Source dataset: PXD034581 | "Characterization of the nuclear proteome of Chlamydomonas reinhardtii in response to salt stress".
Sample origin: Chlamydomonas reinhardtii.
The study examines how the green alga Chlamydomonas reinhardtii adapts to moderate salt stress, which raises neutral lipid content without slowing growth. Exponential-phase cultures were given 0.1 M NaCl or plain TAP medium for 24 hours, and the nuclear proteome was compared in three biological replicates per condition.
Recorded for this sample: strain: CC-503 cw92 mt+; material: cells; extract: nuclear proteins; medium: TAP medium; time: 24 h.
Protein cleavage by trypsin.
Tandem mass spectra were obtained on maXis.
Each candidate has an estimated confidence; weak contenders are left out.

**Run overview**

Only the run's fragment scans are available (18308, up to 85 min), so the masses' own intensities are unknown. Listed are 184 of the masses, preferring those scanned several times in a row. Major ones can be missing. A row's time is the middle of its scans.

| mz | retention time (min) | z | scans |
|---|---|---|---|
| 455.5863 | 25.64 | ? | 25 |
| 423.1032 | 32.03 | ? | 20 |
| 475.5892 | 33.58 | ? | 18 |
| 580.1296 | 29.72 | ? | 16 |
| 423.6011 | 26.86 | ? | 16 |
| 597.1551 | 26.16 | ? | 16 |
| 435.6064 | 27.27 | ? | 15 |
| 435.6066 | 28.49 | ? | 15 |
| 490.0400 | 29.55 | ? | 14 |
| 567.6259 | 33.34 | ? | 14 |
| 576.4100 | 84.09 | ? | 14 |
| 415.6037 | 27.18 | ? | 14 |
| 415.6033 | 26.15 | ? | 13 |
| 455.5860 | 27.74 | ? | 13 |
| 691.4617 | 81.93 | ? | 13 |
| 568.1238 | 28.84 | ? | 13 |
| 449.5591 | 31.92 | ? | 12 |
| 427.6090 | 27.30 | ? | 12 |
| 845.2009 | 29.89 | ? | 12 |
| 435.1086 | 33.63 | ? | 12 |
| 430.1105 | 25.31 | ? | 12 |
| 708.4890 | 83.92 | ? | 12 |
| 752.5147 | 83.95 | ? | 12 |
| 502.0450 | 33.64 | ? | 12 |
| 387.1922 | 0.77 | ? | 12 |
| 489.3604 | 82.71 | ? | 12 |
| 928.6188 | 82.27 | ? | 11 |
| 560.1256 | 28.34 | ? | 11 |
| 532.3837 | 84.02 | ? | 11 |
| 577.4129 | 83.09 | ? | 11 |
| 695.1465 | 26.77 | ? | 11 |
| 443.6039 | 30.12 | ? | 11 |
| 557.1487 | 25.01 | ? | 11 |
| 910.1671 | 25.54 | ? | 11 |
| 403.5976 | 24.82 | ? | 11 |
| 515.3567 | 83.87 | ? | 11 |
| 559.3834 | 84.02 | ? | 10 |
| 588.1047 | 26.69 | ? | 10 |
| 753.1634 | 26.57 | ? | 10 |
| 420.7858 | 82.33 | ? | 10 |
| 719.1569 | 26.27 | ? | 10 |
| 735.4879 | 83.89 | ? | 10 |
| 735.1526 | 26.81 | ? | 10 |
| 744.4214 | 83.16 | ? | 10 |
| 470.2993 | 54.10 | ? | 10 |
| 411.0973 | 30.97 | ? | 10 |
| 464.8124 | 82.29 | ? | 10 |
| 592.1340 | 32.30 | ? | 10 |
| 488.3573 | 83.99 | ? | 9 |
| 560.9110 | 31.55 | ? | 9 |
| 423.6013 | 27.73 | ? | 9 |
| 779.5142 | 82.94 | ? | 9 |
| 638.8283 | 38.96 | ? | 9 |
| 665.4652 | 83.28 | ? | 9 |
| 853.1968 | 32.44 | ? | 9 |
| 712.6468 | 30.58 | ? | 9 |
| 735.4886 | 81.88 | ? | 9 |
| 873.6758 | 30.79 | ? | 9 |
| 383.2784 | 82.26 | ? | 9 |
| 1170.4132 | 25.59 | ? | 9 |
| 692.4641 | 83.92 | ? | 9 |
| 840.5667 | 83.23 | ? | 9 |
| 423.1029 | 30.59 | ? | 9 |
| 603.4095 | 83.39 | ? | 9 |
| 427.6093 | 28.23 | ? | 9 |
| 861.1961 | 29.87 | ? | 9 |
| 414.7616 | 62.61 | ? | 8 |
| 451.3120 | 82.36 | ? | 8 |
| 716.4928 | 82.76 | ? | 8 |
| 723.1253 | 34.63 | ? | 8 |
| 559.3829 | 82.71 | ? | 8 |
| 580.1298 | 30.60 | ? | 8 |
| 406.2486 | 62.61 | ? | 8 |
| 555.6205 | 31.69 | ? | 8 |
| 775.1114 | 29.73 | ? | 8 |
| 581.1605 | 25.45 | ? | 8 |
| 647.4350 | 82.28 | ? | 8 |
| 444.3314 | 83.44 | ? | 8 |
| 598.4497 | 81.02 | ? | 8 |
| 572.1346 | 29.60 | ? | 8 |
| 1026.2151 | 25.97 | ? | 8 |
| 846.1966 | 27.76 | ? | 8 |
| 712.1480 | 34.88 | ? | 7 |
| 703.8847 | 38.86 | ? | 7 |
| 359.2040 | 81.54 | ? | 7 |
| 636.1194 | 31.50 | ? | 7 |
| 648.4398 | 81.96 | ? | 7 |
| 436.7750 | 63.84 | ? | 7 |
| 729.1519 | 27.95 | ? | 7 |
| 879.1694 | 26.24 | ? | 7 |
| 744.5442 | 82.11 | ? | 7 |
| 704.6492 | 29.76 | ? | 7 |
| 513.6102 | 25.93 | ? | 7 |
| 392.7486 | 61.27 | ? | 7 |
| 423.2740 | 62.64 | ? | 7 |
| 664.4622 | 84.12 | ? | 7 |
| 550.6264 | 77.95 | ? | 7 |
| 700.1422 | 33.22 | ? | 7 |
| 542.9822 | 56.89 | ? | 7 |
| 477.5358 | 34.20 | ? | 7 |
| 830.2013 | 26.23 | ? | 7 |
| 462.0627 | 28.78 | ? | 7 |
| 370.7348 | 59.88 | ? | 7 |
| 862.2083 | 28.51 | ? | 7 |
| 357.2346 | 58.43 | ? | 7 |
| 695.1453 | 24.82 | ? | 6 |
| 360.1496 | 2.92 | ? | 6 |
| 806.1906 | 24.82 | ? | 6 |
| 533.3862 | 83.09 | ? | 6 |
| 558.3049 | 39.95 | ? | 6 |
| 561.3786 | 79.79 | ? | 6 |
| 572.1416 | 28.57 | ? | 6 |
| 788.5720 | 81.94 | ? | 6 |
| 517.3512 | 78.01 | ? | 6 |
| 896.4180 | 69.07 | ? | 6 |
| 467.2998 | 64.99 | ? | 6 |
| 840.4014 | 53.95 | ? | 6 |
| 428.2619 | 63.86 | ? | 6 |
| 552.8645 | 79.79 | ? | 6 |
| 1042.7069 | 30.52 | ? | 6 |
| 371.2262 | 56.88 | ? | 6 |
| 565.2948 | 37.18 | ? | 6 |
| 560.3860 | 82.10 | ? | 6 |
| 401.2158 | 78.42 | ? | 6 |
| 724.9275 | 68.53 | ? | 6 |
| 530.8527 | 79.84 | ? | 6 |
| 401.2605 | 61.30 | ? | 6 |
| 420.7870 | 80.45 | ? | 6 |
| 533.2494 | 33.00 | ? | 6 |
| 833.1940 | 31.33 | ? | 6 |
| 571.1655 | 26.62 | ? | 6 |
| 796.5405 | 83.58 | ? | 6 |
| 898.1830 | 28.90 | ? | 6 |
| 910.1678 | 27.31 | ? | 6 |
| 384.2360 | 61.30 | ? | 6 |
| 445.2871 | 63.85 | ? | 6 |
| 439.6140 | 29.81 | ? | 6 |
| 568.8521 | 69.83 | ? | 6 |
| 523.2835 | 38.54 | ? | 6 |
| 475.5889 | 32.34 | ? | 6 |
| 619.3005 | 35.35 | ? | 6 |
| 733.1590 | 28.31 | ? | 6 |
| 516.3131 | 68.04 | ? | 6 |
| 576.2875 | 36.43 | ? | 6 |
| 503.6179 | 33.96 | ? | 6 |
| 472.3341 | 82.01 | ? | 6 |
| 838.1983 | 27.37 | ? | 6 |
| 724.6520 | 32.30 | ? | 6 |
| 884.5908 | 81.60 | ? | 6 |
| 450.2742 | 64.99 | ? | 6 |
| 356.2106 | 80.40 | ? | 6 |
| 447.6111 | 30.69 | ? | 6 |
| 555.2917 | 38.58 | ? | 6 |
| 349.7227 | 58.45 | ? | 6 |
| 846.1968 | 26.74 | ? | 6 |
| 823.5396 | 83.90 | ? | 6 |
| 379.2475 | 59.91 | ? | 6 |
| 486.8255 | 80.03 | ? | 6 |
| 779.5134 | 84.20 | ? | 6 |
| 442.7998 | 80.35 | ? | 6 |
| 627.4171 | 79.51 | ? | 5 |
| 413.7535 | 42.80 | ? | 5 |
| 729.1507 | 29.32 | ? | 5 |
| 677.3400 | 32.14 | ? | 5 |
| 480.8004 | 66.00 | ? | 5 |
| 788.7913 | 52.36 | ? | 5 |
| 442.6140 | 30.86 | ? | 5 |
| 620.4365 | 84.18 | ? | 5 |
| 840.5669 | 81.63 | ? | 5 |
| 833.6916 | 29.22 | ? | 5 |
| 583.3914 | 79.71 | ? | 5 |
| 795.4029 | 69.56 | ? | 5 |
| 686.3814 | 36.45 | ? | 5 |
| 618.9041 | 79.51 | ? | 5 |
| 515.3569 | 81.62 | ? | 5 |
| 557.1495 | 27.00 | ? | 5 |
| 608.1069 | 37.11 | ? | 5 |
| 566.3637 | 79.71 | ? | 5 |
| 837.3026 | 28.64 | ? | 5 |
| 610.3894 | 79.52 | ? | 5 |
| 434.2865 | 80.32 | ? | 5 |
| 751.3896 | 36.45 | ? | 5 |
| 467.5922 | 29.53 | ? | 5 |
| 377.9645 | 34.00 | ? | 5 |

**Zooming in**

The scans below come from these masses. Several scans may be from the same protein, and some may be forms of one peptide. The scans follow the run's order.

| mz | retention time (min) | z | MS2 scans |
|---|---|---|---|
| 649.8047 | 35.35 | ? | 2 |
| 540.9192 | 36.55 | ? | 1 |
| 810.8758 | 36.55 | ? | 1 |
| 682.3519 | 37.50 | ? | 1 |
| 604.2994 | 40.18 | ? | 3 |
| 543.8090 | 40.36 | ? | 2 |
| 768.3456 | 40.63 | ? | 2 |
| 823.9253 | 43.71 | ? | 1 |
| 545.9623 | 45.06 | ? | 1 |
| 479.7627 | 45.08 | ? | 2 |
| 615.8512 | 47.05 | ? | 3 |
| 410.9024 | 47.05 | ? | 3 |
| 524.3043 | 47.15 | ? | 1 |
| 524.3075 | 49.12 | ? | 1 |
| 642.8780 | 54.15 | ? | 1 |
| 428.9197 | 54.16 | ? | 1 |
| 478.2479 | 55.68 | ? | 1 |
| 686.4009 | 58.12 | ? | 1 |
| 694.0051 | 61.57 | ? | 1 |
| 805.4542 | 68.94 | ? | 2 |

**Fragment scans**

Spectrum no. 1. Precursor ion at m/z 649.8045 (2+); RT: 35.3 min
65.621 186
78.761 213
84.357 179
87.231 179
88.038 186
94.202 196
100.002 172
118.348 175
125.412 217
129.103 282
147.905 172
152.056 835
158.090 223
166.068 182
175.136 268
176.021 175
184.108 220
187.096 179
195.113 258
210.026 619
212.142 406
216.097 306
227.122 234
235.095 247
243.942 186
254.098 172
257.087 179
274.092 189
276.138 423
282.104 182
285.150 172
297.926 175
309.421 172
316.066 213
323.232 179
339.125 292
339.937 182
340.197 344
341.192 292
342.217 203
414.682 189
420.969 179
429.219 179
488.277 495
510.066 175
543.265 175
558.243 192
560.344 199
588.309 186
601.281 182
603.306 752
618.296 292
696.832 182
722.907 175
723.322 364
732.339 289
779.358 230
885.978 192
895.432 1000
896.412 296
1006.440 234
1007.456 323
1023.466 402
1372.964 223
Peaks accounted for:
  488.277 y4
  603.306 y5 +D
  732.339 y6 +E
  895.432 y7 +Y
  1023.466 y8 +Q
  276.138 b2 +M(ox)K
  158.090 y1-17
  342.217 y3-17
  1006.440 y8-17
  340.197 b3-64
  88.038 D immonium
Candidate: M(ox)KQYEDELAR (0.99)
Source protein: AAA+ ATPase domain-containing protein (CHLRE_03g144967v5, A0A2K3DV76)

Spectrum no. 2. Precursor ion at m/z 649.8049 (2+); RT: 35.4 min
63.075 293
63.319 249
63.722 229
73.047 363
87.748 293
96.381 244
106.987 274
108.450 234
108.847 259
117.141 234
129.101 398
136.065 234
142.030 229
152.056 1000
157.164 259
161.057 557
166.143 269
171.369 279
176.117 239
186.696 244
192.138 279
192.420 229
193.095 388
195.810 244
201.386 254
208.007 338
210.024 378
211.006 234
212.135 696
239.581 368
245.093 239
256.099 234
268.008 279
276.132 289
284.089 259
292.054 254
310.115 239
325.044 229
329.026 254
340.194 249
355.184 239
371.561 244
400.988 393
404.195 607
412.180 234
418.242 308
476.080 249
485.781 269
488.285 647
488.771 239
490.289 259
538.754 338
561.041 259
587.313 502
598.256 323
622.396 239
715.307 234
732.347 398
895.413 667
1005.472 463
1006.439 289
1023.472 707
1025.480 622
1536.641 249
The same precursor as scan 1 and at about the same time. The peaks in common include that scan's b2, y4, y6, y7 and y8.
Peaks accounted for:
  488.285 y4
  732.347 y6 +ED
  895.413 y7 +Y
  1023.472 y8 +Q
  276.132 b2 +M(ox)K
  404.195 b3 +Q
  1005.472 y8-18
  1006.439 y8-17
  340.194 b3-64
Candidate: M(ox)KQYEDELAR (0.90)
Source protein: AAA+ ATPase domain-containing protein (CHLRE_03g144967v5, A0A2K3DV76)

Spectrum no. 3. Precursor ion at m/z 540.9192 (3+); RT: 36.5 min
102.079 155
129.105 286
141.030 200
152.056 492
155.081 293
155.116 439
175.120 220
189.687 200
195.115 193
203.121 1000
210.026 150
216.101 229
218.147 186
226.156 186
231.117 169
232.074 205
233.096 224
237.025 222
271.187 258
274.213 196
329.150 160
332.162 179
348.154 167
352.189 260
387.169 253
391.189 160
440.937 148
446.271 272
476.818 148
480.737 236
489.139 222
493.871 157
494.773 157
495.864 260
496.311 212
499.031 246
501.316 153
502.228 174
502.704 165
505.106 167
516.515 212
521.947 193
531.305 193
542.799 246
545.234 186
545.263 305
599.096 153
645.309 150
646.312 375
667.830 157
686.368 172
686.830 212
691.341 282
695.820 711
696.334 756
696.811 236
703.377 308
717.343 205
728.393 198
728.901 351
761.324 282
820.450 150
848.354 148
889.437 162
Peaks accounted for:
  175.120 y1 +R
  703.377 y6
  352.189 y6^2
  889.437 y8 +AD
  480.737 y9^2 +A
  545.263 y10^2 +E
  645.309 y12^2 +AE
  695.820 y13^2 +T
  231.117 b2 +VM
  332.162 b3 +T
  686.830 y13-18^2
  203.121 a2
Candidate: VMTAEEAADAKEAER (0.99)
Source protein: BUD13 homolog (CHLRE_01g003487v5, A0A2K3E4Z9)

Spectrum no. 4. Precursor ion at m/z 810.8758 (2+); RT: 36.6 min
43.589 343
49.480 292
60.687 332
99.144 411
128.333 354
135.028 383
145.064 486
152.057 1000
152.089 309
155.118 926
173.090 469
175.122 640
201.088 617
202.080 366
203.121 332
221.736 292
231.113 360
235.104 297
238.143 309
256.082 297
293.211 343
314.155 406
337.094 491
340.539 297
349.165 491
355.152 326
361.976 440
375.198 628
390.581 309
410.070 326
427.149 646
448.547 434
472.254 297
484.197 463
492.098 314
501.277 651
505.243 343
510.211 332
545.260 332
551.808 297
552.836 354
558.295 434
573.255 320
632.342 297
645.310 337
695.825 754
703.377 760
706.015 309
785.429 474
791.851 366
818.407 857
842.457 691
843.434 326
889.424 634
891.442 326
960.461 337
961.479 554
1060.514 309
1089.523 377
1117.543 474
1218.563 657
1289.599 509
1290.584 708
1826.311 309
The same neutral mass as scan 3, at another charge and at about the same time. Recurring here: scan 3's b2, y1, y6, y8, y10^2, y12^2 and y13^2.
Peaks accounted for:
  175.122 y1 +R
  375.198 y3 +AE
  632.342 y5 +KE
  703.377 y6 +A
  818.407 y7 +D
  889.424 y8 +A
  960.461 y9 +A
  1089.523 y10 +E
  545.260 y10^2
  1218.563 y11 +E
  1289.599 y12 +A
  645.310 y12^2
  695.825 y13^2 +T
  231.113 b2 +VM
  314.155 b3-18
  203.121 a2
Candidate: VMTAEEAADAKEAER (0.99)
Source protein: BUD13 homolog (CHLRE_01g003487v5, A0A2K3E4Z9)

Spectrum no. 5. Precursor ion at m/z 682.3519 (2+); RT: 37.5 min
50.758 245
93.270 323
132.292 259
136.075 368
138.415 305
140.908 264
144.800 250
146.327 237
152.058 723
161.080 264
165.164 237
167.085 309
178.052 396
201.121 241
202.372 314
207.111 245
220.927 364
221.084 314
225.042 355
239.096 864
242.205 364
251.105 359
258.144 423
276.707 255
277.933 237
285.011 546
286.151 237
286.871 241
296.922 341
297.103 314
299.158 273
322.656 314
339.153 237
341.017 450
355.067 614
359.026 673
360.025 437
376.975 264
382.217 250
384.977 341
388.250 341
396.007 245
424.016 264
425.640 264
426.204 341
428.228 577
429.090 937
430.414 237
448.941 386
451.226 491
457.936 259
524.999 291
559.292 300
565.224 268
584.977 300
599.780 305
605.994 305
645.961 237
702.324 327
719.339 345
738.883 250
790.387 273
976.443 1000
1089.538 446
Peaks accounted for:
  388.250 y3 +LQK
  428.228 b4
  719.339 b6 +QY
  790.387 b7 +A
  976.443 b9 +AD
  1089.538 b10 +L
  258.144 y2-17
  702.324 b6-17
  136.075 Y immonium
Candidate: RAAEQYAADLQK (0.90)
Source protein: AAA+ ATPase domain-containing protein (CHLRE_03g144967v5, A0A2K3DV76)

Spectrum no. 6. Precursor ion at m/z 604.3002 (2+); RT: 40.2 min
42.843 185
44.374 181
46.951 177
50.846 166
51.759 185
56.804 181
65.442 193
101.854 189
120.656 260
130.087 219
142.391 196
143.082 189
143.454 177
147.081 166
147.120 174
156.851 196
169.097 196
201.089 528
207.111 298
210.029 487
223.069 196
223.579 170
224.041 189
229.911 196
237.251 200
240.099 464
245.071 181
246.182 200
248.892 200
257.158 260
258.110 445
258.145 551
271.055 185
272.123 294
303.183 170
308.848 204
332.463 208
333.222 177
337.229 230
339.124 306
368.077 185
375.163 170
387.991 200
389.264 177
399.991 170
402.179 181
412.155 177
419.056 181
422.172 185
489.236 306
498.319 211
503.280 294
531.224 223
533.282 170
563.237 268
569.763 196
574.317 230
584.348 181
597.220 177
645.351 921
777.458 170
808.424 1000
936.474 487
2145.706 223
Peaks accounted for:
  503.280 y4
  574.317 y5 +A
  645.351 y6 +A
  808.424 y7 +Y
  936.474 y8 +Q
  143.082 b2 +AA
  272.123 b3 +E
  563.237 b5 +QY
  130.087 y1-17
  257.158 y2-18
  258.145 y2-17
Candidate: AAEQYAADLQK (0.99)
Source protein: AAA+ ATPase domain-containing protein (CHLRE_03g144967v5, A0A2K3DV76)

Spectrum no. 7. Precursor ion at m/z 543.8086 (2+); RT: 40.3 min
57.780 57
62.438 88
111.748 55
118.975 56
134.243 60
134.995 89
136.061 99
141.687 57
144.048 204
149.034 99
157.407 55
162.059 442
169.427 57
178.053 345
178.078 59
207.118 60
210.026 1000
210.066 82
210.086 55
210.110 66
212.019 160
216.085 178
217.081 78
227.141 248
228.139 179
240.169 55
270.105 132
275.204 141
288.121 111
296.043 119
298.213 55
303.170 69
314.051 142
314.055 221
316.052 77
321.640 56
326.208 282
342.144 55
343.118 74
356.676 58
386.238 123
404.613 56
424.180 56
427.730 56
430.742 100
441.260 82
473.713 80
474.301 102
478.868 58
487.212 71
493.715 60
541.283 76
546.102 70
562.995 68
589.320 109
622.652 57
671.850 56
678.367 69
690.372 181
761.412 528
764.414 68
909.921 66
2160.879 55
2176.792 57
Peaks accounted for:
  275.204 y2 +KK
  474.301 y4 +AQ
  589.320 y5 +D
  690.372 y6 +T
  761.412 y7 +A
  430.742 y8^2 +V
  227.141 b2 +(ac)-AL
  326.208 b3 +V
  386.238 y3-17
  298.213 a3
Candidate: (ac)-ALVATDAQKK (0.99)
Source protein: Uncharacterized protein (CHLRE_12g513500v5, A0A2K3D3K4)

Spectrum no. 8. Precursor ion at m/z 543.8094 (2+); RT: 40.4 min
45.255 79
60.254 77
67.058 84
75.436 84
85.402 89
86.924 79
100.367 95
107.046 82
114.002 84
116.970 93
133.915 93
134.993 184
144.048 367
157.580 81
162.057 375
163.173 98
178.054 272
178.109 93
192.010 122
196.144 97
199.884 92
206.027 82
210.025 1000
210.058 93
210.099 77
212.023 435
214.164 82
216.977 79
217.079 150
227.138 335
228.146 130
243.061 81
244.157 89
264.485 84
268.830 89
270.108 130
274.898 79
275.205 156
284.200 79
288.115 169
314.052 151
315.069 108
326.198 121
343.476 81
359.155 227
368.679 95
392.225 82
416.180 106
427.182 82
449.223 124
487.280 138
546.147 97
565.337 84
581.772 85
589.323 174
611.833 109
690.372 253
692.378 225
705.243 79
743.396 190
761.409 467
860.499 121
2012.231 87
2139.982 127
Same precursor as scan 7 and at about the same time. Shared peaks include that scan's b2, y2, y5, y6 and y7.
Peaks accounted for:
  275.205 y2 +KK
  589.323 y5 +DAQ
  690.372 y6 +T
  761.409 y7 +A
  487.280 y9^2 +LV
  227.138 b2 +(ac)-AL
  743.396 y7-18
Candidate: (ac)-ALVATDAQKK (0.99)
Source protein: Uncharacterized protein (CHLRE_12g513500v5, A0A2K3D3K4)

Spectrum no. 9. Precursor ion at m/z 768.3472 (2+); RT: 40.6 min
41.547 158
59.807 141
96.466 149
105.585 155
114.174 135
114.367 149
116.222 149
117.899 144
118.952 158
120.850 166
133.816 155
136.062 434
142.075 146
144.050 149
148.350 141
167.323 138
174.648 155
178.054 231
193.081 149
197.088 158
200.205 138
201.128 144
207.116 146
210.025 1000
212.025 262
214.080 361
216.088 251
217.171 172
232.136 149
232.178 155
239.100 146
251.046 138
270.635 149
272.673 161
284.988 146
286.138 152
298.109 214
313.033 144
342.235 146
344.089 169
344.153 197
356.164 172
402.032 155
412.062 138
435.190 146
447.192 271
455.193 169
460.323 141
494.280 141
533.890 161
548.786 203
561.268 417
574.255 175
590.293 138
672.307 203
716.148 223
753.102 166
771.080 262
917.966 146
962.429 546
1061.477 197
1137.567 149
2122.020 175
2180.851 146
Peaks accounted for:
  232.136 y2 +GR
  561.268 y7
  962.429 y12
  1061.477 y13 +V
  574.255 b6
  214.080 b3-18
Candidate: SGSGWVSAGADGAGGSGR (0.60)
Source protein: BUD13 homolog (CHLRE_01g003487v5, A0A2K3E4Z9), if the peptide is right

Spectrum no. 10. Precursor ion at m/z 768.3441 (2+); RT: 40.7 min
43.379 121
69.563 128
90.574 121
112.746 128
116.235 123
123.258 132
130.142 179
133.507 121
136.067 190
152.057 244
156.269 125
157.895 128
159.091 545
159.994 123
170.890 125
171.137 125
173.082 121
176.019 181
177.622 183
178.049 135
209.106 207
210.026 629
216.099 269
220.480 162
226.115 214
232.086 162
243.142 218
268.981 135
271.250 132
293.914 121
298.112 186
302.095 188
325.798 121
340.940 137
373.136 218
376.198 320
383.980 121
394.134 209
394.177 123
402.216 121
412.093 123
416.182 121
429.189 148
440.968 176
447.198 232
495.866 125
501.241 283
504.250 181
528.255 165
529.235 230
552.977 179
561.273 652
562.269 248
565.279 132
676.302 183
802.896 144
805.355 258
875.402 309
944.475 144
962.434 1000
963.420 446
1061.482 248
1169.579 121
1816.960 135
Peaks accounted for:
  376.198 y4
  504.250 y6 +AG
  561.273 y7 +G
  676.302 y8 +D
  875.402 y11 +AGA
  962.434 y12 +S
  1061.482 y13 +V
  416.182 y5-17
  394.177 y10-17^2
  429.189 y11-18^2
  216.099 internal SAG
  159.091 W immonium
Candidate: SGSGWVSAGADGAGGSGR (0.90)
Source protein: BUD13 homolog (CHLRE_01g003487v5, A0A2K3E4Z9)

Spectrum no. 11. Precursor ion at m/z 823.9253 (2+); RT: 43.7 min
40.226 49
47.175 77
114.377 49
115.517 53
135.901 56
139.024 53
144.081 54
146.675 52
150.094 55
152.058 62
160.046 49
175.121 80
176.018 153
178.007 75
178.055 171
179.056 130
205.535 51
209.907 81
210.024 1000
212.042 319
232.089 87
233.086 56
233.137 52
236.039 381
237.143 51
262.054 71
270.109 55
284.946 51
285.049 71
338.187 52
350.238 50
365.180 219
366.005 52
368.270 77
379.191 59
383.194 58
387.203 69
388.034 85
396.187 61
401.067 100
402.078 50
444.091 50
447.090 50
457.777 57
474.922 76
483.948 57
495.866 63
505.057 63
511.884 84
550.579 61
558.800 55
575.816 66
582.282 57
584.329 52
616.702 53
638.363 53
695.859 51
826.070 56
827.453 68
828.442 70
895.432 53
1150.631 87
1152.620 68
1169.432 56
Peaks accounted for:
  175.121 y1 +R
  638.363 y5
  1150.631 y10
  575.816 y10^2
  383.194 b4
  365.180 b4-18
Candidate: (pyro)-QAVTNPTNTVYATKR (0.90)
Source protein: a variant or close relative of Uncharacterized protein (CHLRE_06g250100v5, A8HYV3)

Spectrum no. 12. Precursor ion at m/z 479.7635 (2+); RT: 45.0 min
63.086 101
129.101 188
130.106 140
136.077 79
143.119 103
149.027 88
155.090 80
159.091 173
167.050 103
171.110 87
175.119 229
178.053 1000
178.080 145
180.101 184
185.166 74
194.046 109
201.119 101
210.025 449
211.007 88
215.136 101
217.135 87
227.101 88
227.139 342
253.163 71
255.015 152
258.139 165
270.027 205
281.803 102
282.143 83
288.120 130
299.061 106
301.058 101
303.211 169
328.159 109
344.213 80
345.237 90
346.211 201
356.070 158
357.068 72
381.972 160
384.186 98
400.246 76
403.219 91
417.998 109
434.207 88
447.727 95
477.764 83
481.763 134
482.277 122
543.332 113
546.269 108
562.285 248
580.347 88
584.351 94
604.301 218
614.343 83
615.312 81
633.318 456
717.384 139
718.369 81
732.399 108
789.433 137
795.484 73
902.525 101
Compared with scan 7, the neutral mass is about 128.09 Da lighter. The peaks in common include that scan's b2. Shifted by that mass: that scan's y4 to 346.211 (y3 here), y6 to 562.285 (y5 here), y7 to 633.318 (y6 here).
Peaks accounted for:
  346.211 y3 +AQK
  562.285 y5 +TD
  633.318 y6 +A
  732.399 y7 +V
  227.139 b2 +(ac)-AL
  129.101 y1-18
  615.312 y6-18
Candidate: (ac)-ALVATDAQK (0.98)
Source protein: Uncharacterized protein (CHLRE_12g513500v5, A0A2K3D3K4)

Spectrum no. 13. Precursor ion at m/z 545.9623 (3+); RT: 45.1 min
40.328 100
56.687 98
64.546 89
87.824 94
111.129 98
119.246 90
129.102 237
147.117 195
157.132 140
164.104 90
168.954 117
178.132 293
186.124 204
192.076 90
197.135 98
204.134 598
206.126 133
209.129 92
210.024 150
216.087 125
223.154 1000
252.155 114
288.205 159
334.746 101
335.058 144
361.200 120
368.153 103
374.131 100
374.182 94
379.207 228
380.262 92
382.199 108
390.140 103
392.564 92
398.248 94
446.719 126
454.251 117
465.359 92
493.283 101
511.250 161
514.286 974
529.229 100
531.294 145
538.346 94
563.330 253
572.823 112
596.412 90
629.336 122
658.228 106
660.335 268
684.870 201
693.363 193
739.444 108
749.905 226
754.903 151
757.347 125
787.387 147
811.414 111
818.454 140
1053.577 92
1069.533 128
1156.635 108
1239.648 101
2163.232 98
Peaks accounted for:
  204.134 y2 +GK
  629.336 y11^2
  693.363 y12^2 +Q
  749.905 y13^2 +I
  379.207 b3 +HIQ
  563.330 b5 +LA
  531.294 b9^2
  660.335 b11^2 +EE
  129.102 y1-18
  186.124 y2-18
  1239.648 y11-18
  684.870 y12-17^2
  361.200 b3-18
  223.154 a2
Candidate: HIQLAIRNDEELGK (0.95)
Source protein: Histone H2A (H2A-II, P50567)

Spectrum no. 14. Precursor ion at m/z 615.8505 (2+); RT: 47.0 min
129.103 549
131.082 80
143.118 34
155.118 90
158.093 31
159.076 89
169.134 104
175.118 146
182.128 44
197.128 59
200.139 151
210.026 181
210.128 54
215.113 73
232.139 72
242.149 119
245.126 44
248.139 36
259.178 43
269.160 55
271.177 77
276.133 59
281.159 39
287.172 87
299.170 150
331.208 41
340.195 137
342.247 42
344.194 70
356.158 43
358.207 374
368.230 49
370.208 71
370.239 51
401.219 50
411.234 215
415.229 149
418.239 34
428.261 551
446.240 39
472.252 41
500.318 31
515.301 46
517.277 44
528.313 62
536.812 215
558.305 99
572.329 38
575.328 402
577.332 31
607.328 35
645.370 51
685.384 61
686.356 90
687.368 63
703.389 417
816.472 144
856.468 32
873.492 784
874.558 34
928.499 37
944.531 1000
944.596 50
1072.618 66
Peaks accounted for:
  175.118 y1 +R
  232.139 y2 +G
  331.208 y3 +V
  428.261 y4 +P
  575.328 y5 +F
  703.389 y6 +Q
  816.472 y7 +L
  873.492 y8 +G
  944.531 y9 +A
  1072.618 y10 +K
  536.812 y10^2
  572.329 y11^2 +A
  159.076 b2 +SA
  287.172 b3 +K
  358.207 b4 +A
  415.229 b5 +G
  528.313 b6 +L
  158.093 y1-17
  215.113 y2-17
  411.234 y4-17
  558.305 y5-17
  686.356 y6-17
  856.468 y8-17
  269.160 b3-18
  340.195 b4-18
  131.082 a2
  259.178 a3
  500.318 a6
  169.134 internal PV-28
  197.128 internal PV
  200.139 internal AK
  242.149 internal LQ
  245.126 internal FP
  248.139 internal QF-28
  271.177 internal AKA
  276.133 internal QF
  299.170 internal GLQ
  344.194 internal FPV
  370.208 internal AGLQ
  401.219 internal FPVG
  446.240 internal GLQF
  472.252 internal QFPV
Candidate: SAKAGLQFPVGR (0.99)
Source protein: Histone H2A (H2A-II, P50567)

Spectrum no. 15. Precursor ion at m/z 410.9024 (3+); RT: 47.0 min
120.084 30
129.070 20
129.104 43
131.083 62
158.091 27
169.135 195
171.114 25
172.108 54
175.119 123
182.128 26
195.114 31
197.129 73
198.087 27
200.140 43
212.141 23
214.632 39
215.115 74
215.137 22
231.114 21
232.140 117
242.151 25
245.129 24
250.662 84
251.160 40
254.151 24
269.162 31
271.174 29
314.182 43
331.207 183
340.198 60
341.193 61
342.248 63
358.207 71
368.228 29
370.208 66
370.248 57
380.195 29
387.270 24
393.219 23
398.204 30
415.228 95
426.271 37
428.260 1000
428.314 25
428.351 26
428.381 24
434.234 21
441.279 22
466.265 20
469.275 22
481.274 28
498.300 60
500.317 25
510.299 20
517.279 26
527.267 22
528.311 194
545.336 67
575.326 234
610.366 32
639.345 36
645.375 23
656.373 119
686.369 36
The same neutral mass as scan 14, at another charge and at about the same time. The peaks in common include scan 14's b4, b5, b6, y1, y2, y3, y4 and y5.
Peaks accounted for:
  175.119 y1 +R
  232.140 y2 +G
  331.207 y3 +V
  428.260 y4 +P
  214.632 y4^2
  575.326 y5 +F
  358.207 b4
  415.228 b5 +G
  528.311 b6 +L
  656.373 b7 +Q
  158.091 y1-17
  215.115 y2-17
  314.182 y3-17
  269.162 b3-18
  340.198 b4-18
  398.204 b5-17
  510.299 b6-18
  639.345 b7-17
  393.219 b8-18^2
  131.083 a2
  500.317 a6
  169.135 internal PV-28
  171.114 internal GL
  197.129 internal PV
  200.140 internal AK
  242.151 internal LQ
  245.129 internal FP
  271.174 internal AKA
  370.208 internal AGLQ
Candidate: SAKAGLQFPVGR (0.99)
Source protein: Histone H2A (H2A-II, P50567)

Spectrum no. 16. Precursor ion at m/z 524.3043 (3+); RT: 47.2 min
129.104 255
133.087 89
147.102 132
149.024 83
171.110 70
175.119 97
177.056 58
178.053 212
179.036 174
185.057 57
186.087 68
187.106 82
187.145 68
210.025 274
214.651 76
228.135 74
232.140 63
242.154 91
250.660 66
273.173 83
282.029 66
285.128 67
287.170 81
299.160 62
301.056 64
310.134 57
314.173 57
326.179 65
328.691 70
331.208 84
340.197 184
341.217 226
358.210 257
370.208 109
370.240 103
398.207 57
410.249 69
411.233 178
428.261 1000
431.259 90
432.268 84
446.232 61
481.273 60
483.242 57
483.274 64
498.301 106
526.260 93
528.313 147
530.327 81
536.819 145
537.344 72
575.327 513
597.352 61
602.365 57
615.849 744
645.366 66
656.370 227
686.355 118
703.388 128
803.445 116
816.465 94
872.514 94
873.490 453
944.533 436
Relative to scan 14, this peptide measures about 340.20 Da heavier. Shared peaks include scan 14's b3, b4, b6 and y1.
Peaks accounted for:
  175.119 y1 +R
  287.170 b3 +SAK
  358.210 b4 +A
  528.313 b6 +GL
  656.370 b7 +Q
  328.691 b7^2
  803.445 b8 +F
  340.197 b4-18
  398.207 b5-17
Candidate: SAKAGLQFPVGRIAR (0.90)
Source protein: Histone H2A (H2A-II, P50567)

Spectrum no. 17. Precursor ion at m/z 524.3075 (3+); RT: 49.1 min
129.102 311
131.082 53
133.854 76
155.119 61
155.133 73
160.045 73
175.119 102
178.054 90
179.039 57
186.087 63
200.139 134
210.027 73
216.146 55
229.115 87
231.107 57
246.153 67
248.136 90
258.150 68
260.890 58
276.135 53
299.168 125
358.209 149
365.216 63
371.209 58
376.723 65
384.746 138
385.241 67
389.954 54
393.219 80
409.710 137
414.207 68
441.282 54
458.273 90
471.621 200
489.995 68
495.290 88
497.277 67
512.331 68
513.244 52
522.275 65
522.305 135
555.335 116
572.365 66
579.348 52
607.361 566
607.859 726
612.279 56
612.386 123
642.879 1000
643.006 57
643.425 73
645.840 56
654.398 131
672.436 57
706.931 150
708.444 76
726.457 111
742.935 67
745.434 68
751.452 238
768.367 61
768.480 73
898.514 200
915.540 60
Compared with scan 14, the neutral mass is about 340.21 Da heavier. The peaks in common include that scan's b4 and y1. Shifted by that mass, divided by the ion's charge: scan 14's y2 to 572.365 (y5 here), y4 to 768.480 (y7 here), y5 to 915.540 (y8 here), y10^2 to 706.931 (y13^2 here).
Peaks accounted for:
  175.119 y1 +R
  246.153 y2 +A
  572.365 y5 +GRI
  768.480 y7 +PV
  384.746 y7^2
  915.540 y8 +F
  458.273 y8^2
  522.305 y9^2 +Q
  607.361 y11^2 +GL
  642.879 y12^2 +A
  706.931 y13^2 +K
  471.621 y13^3
  358.209 b4
  555.335 y5-17
  654.398 y6-17
  751.452 y7-17
  898.514 y8-17
  393.219 b8-18^2
  131.082 a2
  200.139 internal AK
  276.135 internal QF
  607.859 y11^2+i
Candidate: SAKAGLQFPVGRIAR (0.99)
Source protein: Histone H2A (H2A-II, P50567)

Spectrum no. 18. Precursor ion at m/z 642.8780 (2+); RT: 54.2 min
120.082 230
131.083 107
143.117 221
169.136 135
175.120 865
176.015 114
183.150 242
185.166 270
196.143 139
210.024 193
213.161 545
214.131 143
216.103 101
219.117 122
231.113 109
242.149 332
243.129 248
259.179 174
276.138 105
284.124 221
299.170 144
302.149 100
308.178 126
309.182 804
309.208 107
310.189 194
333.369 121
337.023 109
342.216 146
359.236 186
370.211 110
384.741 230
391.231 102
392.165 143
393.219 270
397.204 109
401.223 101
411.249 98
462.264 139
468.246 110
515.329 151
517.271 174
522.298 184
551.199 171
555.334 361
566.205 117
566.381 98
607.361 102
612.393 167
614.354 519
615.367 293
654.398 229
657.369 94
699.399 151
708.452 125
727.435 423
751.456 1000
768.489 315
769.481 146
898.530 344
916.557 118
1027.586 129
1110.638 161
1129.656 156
Compared with scan 17, this peptide measures about 286.16 Da lighter. The peaks in common include that scan's y1, y7, y7^2 and y11^2.
Peaks accounted for:
  175.120 y1 +R
  359.236 y3 +IA
  768.489 y7
  384.741 y7^2
  607.361 y11^2
  242.149 b3 +AGL
  370.211 b4 +Q
  517.271 b5 +F
  1110.638 b11
  342.216 y3-17
  555.334 y5-17
  654.398 y6-17
  751.456 y7-17
  898.530 y8-17
  299.170 internal GLQ
  120.082 F immonium
Candidate: AGLQFPVGRIAR (0.98)
Source protein: Histone H2A (H2A-II, P50567)

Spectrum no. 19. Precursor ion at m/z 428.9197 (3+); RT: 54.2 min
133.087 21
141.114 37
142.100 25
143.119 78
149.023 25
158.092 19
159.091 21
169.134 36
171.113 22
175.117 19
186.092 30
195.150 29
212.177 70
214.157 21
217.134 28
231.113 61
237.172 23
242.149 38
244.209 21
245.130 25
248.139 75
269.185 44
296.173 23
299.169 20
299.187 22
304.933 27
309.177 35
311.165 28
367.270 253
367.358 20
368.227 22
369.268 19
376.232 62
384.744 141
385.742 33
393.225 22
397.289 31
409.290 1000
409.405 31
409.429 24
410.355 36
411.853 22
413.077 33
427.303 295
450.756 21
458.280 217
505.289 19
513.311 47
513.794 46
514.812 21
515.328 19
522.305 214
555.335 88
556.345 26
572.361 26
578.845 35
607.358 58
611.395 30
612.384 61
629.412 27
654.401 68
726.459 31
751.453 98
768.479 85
The same neutral mass as scan 18, at another charge and at about the same time. The peaks in common include that scan's b3, y1, y7, y7^2 and y11^2.
Peaks accounted for:
  175.117 y1 +R
  515.328 y4 +RIA
  572.361 y5 +G
  768.479 y7 +PV
  384.744 y7^2
  458.280 y8^2 +F
  522.305 y9^2 +Q
  578.845 y10^2 +L
  607.358 y11^2 +G
  242.149 b3 +AGL
  158.092 y1-17
  555.335 y5-17
  654.401 y6-17
  751.453 y7-17
  376.232 y7-17^2
  513.794 y9-17^2
  214.157 a3
  299.169 internal GLQ
Candidate: AGLQFPVGRIAR (0.99)
Source protein: Histone H2A (H2A-II, P50567)

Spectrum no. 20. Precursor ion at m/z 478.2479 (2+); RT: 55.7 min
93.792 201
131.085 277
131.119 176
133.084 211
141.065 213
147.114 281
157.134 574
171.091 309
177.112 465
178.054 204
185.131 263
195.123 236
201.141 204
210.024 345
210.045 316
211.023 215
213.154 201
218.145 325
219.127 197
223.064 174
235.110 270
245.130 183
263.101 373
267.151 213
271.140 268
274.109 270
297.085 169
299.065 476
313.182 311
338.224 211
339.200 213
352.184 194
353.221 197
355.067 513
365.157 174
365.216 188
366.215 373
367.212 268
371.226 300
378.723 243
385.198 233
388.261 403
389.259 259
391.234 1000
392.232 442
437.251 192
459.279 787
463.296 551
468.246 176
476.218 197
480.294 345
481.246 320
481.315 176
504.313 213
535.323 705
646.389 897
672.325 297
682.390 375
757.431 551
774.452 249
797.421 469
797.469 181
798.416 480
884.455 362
Peaks accounted for:
  147.114 y1 +K
  388.261 y4 +GIA
  535.323 y5 +F
  682.390 y6 +F
  797.421 y7 +D
  884.455 y8 +S
  371.226 y4-17
  141.065 b2-18
Candidate: ASDFFGIAK (0.99)
Source protein: Uncharacterized protein (CHLRE_12g513500v5, A0A2K3D3K4)

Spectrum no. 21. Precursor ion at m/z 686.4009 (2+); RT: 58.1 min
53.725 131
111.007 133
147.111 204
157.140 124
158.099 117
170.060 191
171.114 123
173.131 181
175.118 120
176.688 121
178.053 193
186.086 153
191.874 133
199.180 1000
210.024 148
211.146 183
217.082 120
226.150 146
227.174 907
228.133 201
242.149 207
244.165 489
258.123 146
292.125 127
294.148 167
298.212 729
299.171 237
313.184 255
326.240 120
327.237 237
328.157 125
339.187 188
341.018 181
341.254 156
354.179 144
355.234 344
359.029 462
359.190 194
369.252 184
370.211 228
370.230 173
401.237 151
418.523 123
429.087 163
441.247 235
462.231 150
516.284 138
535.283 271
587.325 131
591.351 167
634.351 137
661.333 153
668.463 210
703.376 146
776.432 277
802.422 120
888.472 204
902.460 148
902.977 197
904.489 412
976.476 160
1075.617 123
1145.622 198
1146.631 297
Peaks accounted for:
  147.111 y1 +K
  244.165 y2 +P
  535.283 y5 +YGA
  634.351 y6 +V
  776.432 y8 +AA
  904.489 y9 +Q
  1145.622 y12 +AAV
  227.174 b2 +LL
  298.212 b3 +A
  369.252 b4 +A
  199.180 a2
  341.254 a4
  242.149 internal AAV
  299.171 internal AVQ
  355.234 internal LAAV
Candidate: LLAAVQAAVYGAPK (0.99)
Source protein: AAA+ ATPase domain-containing protein (CHLRE_03g144967v5, A0A2K3DV76)

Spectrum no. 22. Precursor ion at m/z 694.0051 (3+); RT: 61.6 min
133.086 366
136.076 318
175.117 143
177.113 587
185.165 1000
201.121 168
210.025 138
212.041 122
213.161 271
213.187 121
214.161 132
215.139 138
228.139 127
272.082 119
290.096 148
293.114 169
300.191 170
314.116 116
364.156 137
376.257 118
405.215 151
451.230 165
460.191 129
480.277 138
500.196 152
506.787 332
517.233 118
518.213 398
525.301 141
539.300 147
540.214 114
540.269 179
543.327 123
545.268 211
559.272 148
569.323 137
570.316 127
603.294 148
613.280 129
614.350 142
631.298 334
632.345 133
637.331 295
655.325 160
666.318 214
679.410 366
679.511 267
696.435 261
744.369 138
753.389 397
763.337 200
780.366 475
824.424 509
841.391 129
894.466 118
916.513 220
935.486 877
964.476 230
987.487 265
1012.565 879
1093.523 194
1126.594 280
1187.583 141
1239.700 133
Peaks accounted for:
  175.117 y1 +R
  451.230 y3 +FE
  666.318 y5 +NT
  780.366 y6 +N
  964.476 y8 +AL
  1093.523 y9 +E
  539.300 b5
  753.389 b7 +DV
  824.424 b8 +A
  987.487 b9 +Y
  1187.583 b11 +EA
  763.337 y6-17
  136.076 Y immonium
Candidate: GLRPDDVAYEALNNTFER (0.99)
Source protein: Uncharacterized protein (CHLRE_12g513500v5, A0A2K3D3K4)
Apparently also in the isolation window: VLSSDIDLLNPPAELEKTK/3 at m/z 694.71, with b2 213.161, b3 300.191, y3 376.257, y9 1012.565, y11 1239.700

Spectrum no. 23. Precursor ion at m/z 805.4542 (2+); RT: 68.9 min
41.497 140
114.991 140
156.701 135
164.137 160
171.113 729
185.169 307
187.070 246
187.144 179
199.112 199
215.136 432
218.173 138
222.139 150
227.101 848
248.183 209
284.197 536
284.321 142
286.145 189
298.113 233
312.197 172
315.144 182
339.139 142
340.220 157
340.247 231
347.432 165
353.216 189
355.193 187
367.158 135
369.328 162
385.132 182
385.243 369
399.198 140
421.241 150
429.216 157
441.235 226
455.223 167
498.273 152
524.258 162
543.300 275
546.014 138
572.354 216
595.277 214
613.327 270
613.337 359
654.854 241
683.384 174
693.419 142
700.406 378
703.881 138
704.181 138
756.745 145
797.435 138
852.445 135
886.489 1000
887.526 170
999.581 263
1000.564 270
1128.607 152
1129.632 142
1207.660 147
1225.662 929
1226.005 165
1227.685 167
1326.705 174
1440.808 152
Peaks accounted for:
  572.354 y5
  700.406 y6 +Q
  886.489 y7 +W
  999.581 y8 +I
  1128.607 y9 +E
  1225.662 y10 +P
  613.337 y10^2
  1326.705 y11 +T
  171.113 b2 +AV
  284.197 b3 +L
  385.243 b4 +T
  683.384 y6-17
  1207.660 y10-18
  654.854 y11-18^2
  429.216 internal EIW
  441.235 internal LTPE
Candidate: AVLTPEIWQGVLQR (0.99)
Source protein: AAA+ ATPase domain-containing protein (CHLRE_03g144967v5, A0A2K3DV76)

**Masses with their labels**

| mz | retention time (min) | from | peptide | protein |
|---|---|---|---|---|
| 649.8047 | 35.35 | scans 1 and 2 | M(ox)KQYEDELAR | AAA+ ATPase domain-containing protein (A0A2K3DV76) |
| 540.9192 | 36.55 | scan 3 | VMTAEEAADAKEAER | BUD13 homolog (A0A2K3E4Z9) |
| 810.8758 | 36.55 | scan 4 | VMTAEEAADAKEAER | BUD13 homolog (A0A2K3E4Z9) |
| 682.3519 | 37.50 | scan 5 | RAAEQYAADLQK | AAA+ ATPase domain-containing protein (A0A2K3DV76) |
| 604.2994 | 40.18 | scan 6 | AAEQYAADLQK | AAA+ ATPase domain-containing protein (A0A2K3DV76) |
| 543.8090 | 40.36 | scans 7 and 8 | (ac)-ALVATDAQKK | Uncharacterized protein (A0A2K3D3K4) |
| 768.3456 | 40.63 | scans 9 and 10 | SGSGWVSAGADGAGGSGR | BUD13 homolog (A0A2K3E4Z9) |
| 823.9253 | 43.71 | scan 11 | (pyro)-QAVTNPTNTVYATKR | a variant or close relative of Uncharacterized protein (A8HYV3) |
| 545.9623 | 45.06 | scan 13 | HIQLAIRNDEELGK | H2A-II |
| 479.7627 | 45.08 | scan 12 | (ac)-ALVATDAQK | Uncharacterized protein (A0A2K3D3K4) |
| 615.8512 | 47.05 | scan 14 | SAKAGLQFPVGR | H2A-II |
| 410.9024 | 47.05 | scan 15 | SAKAGLQFPVGR | H2A-II |
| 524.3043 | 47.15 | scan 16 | SAKAGLQFPVGRIAR | H2A-II |
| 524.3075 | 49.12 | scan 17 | SAKAGLQFPVGRIAR | H2A-II |
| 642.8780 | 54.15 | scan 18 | AGLQFPVGRIAR | H2A-II |
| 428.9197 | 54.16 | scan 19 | AGLQFPVGRIAR | H2A-II |
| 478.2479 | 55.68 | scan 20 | ASDFFGIAK | Uncharacterized protein (A0A2K3D3K4) |
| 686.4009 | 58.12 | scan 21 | LLAAVQAAVYGAPK | AAA+ ATPase domain-containing protein (A0A2K3DV76) |
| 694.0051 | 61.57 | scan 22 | GLRPDDVAYEALNNTFER | Uncharacterized protein (A0A2K3D3K4) |
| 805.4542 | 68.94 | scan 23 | AVLTPEIWQGVLQR | AAA+ ATPase domain-containing protein (A0A2K3DV76) |

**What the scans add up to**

- Scans 1, 2, 5, 6, 21 and 23: 5 peptides of AAA+ ATPase domain-containing protein (CHLRE_03g144967v5, A0A2K3DV76). These scans cover residues 125-134, 178-189 and 563-590 of its 621 residues.
- Scans 3, 4 and 10: 2 peptides of BUD13 homolog (CHLRE_01g003487v5, A0A2K3E4Z9). These scans cover residues 138-155 and 363-377 of its 541 residues. Scan 9 may belong here too.
- Scans 7, 8, 12, 20 and 22: 4 peptides of Uncharacterized protein (CHLRE_12g513500v5, A0A2K3D3K4). These scans cover residues 2-11, 85-102 and 661-669 of its 925 residues.
- Scans 13, 14, 15, 16, 17, 18 and 19: 4 peptides of Histone H2A (H2A-II, P50567). These scans cover residues 18-32 and 82-95 of its 129 residues.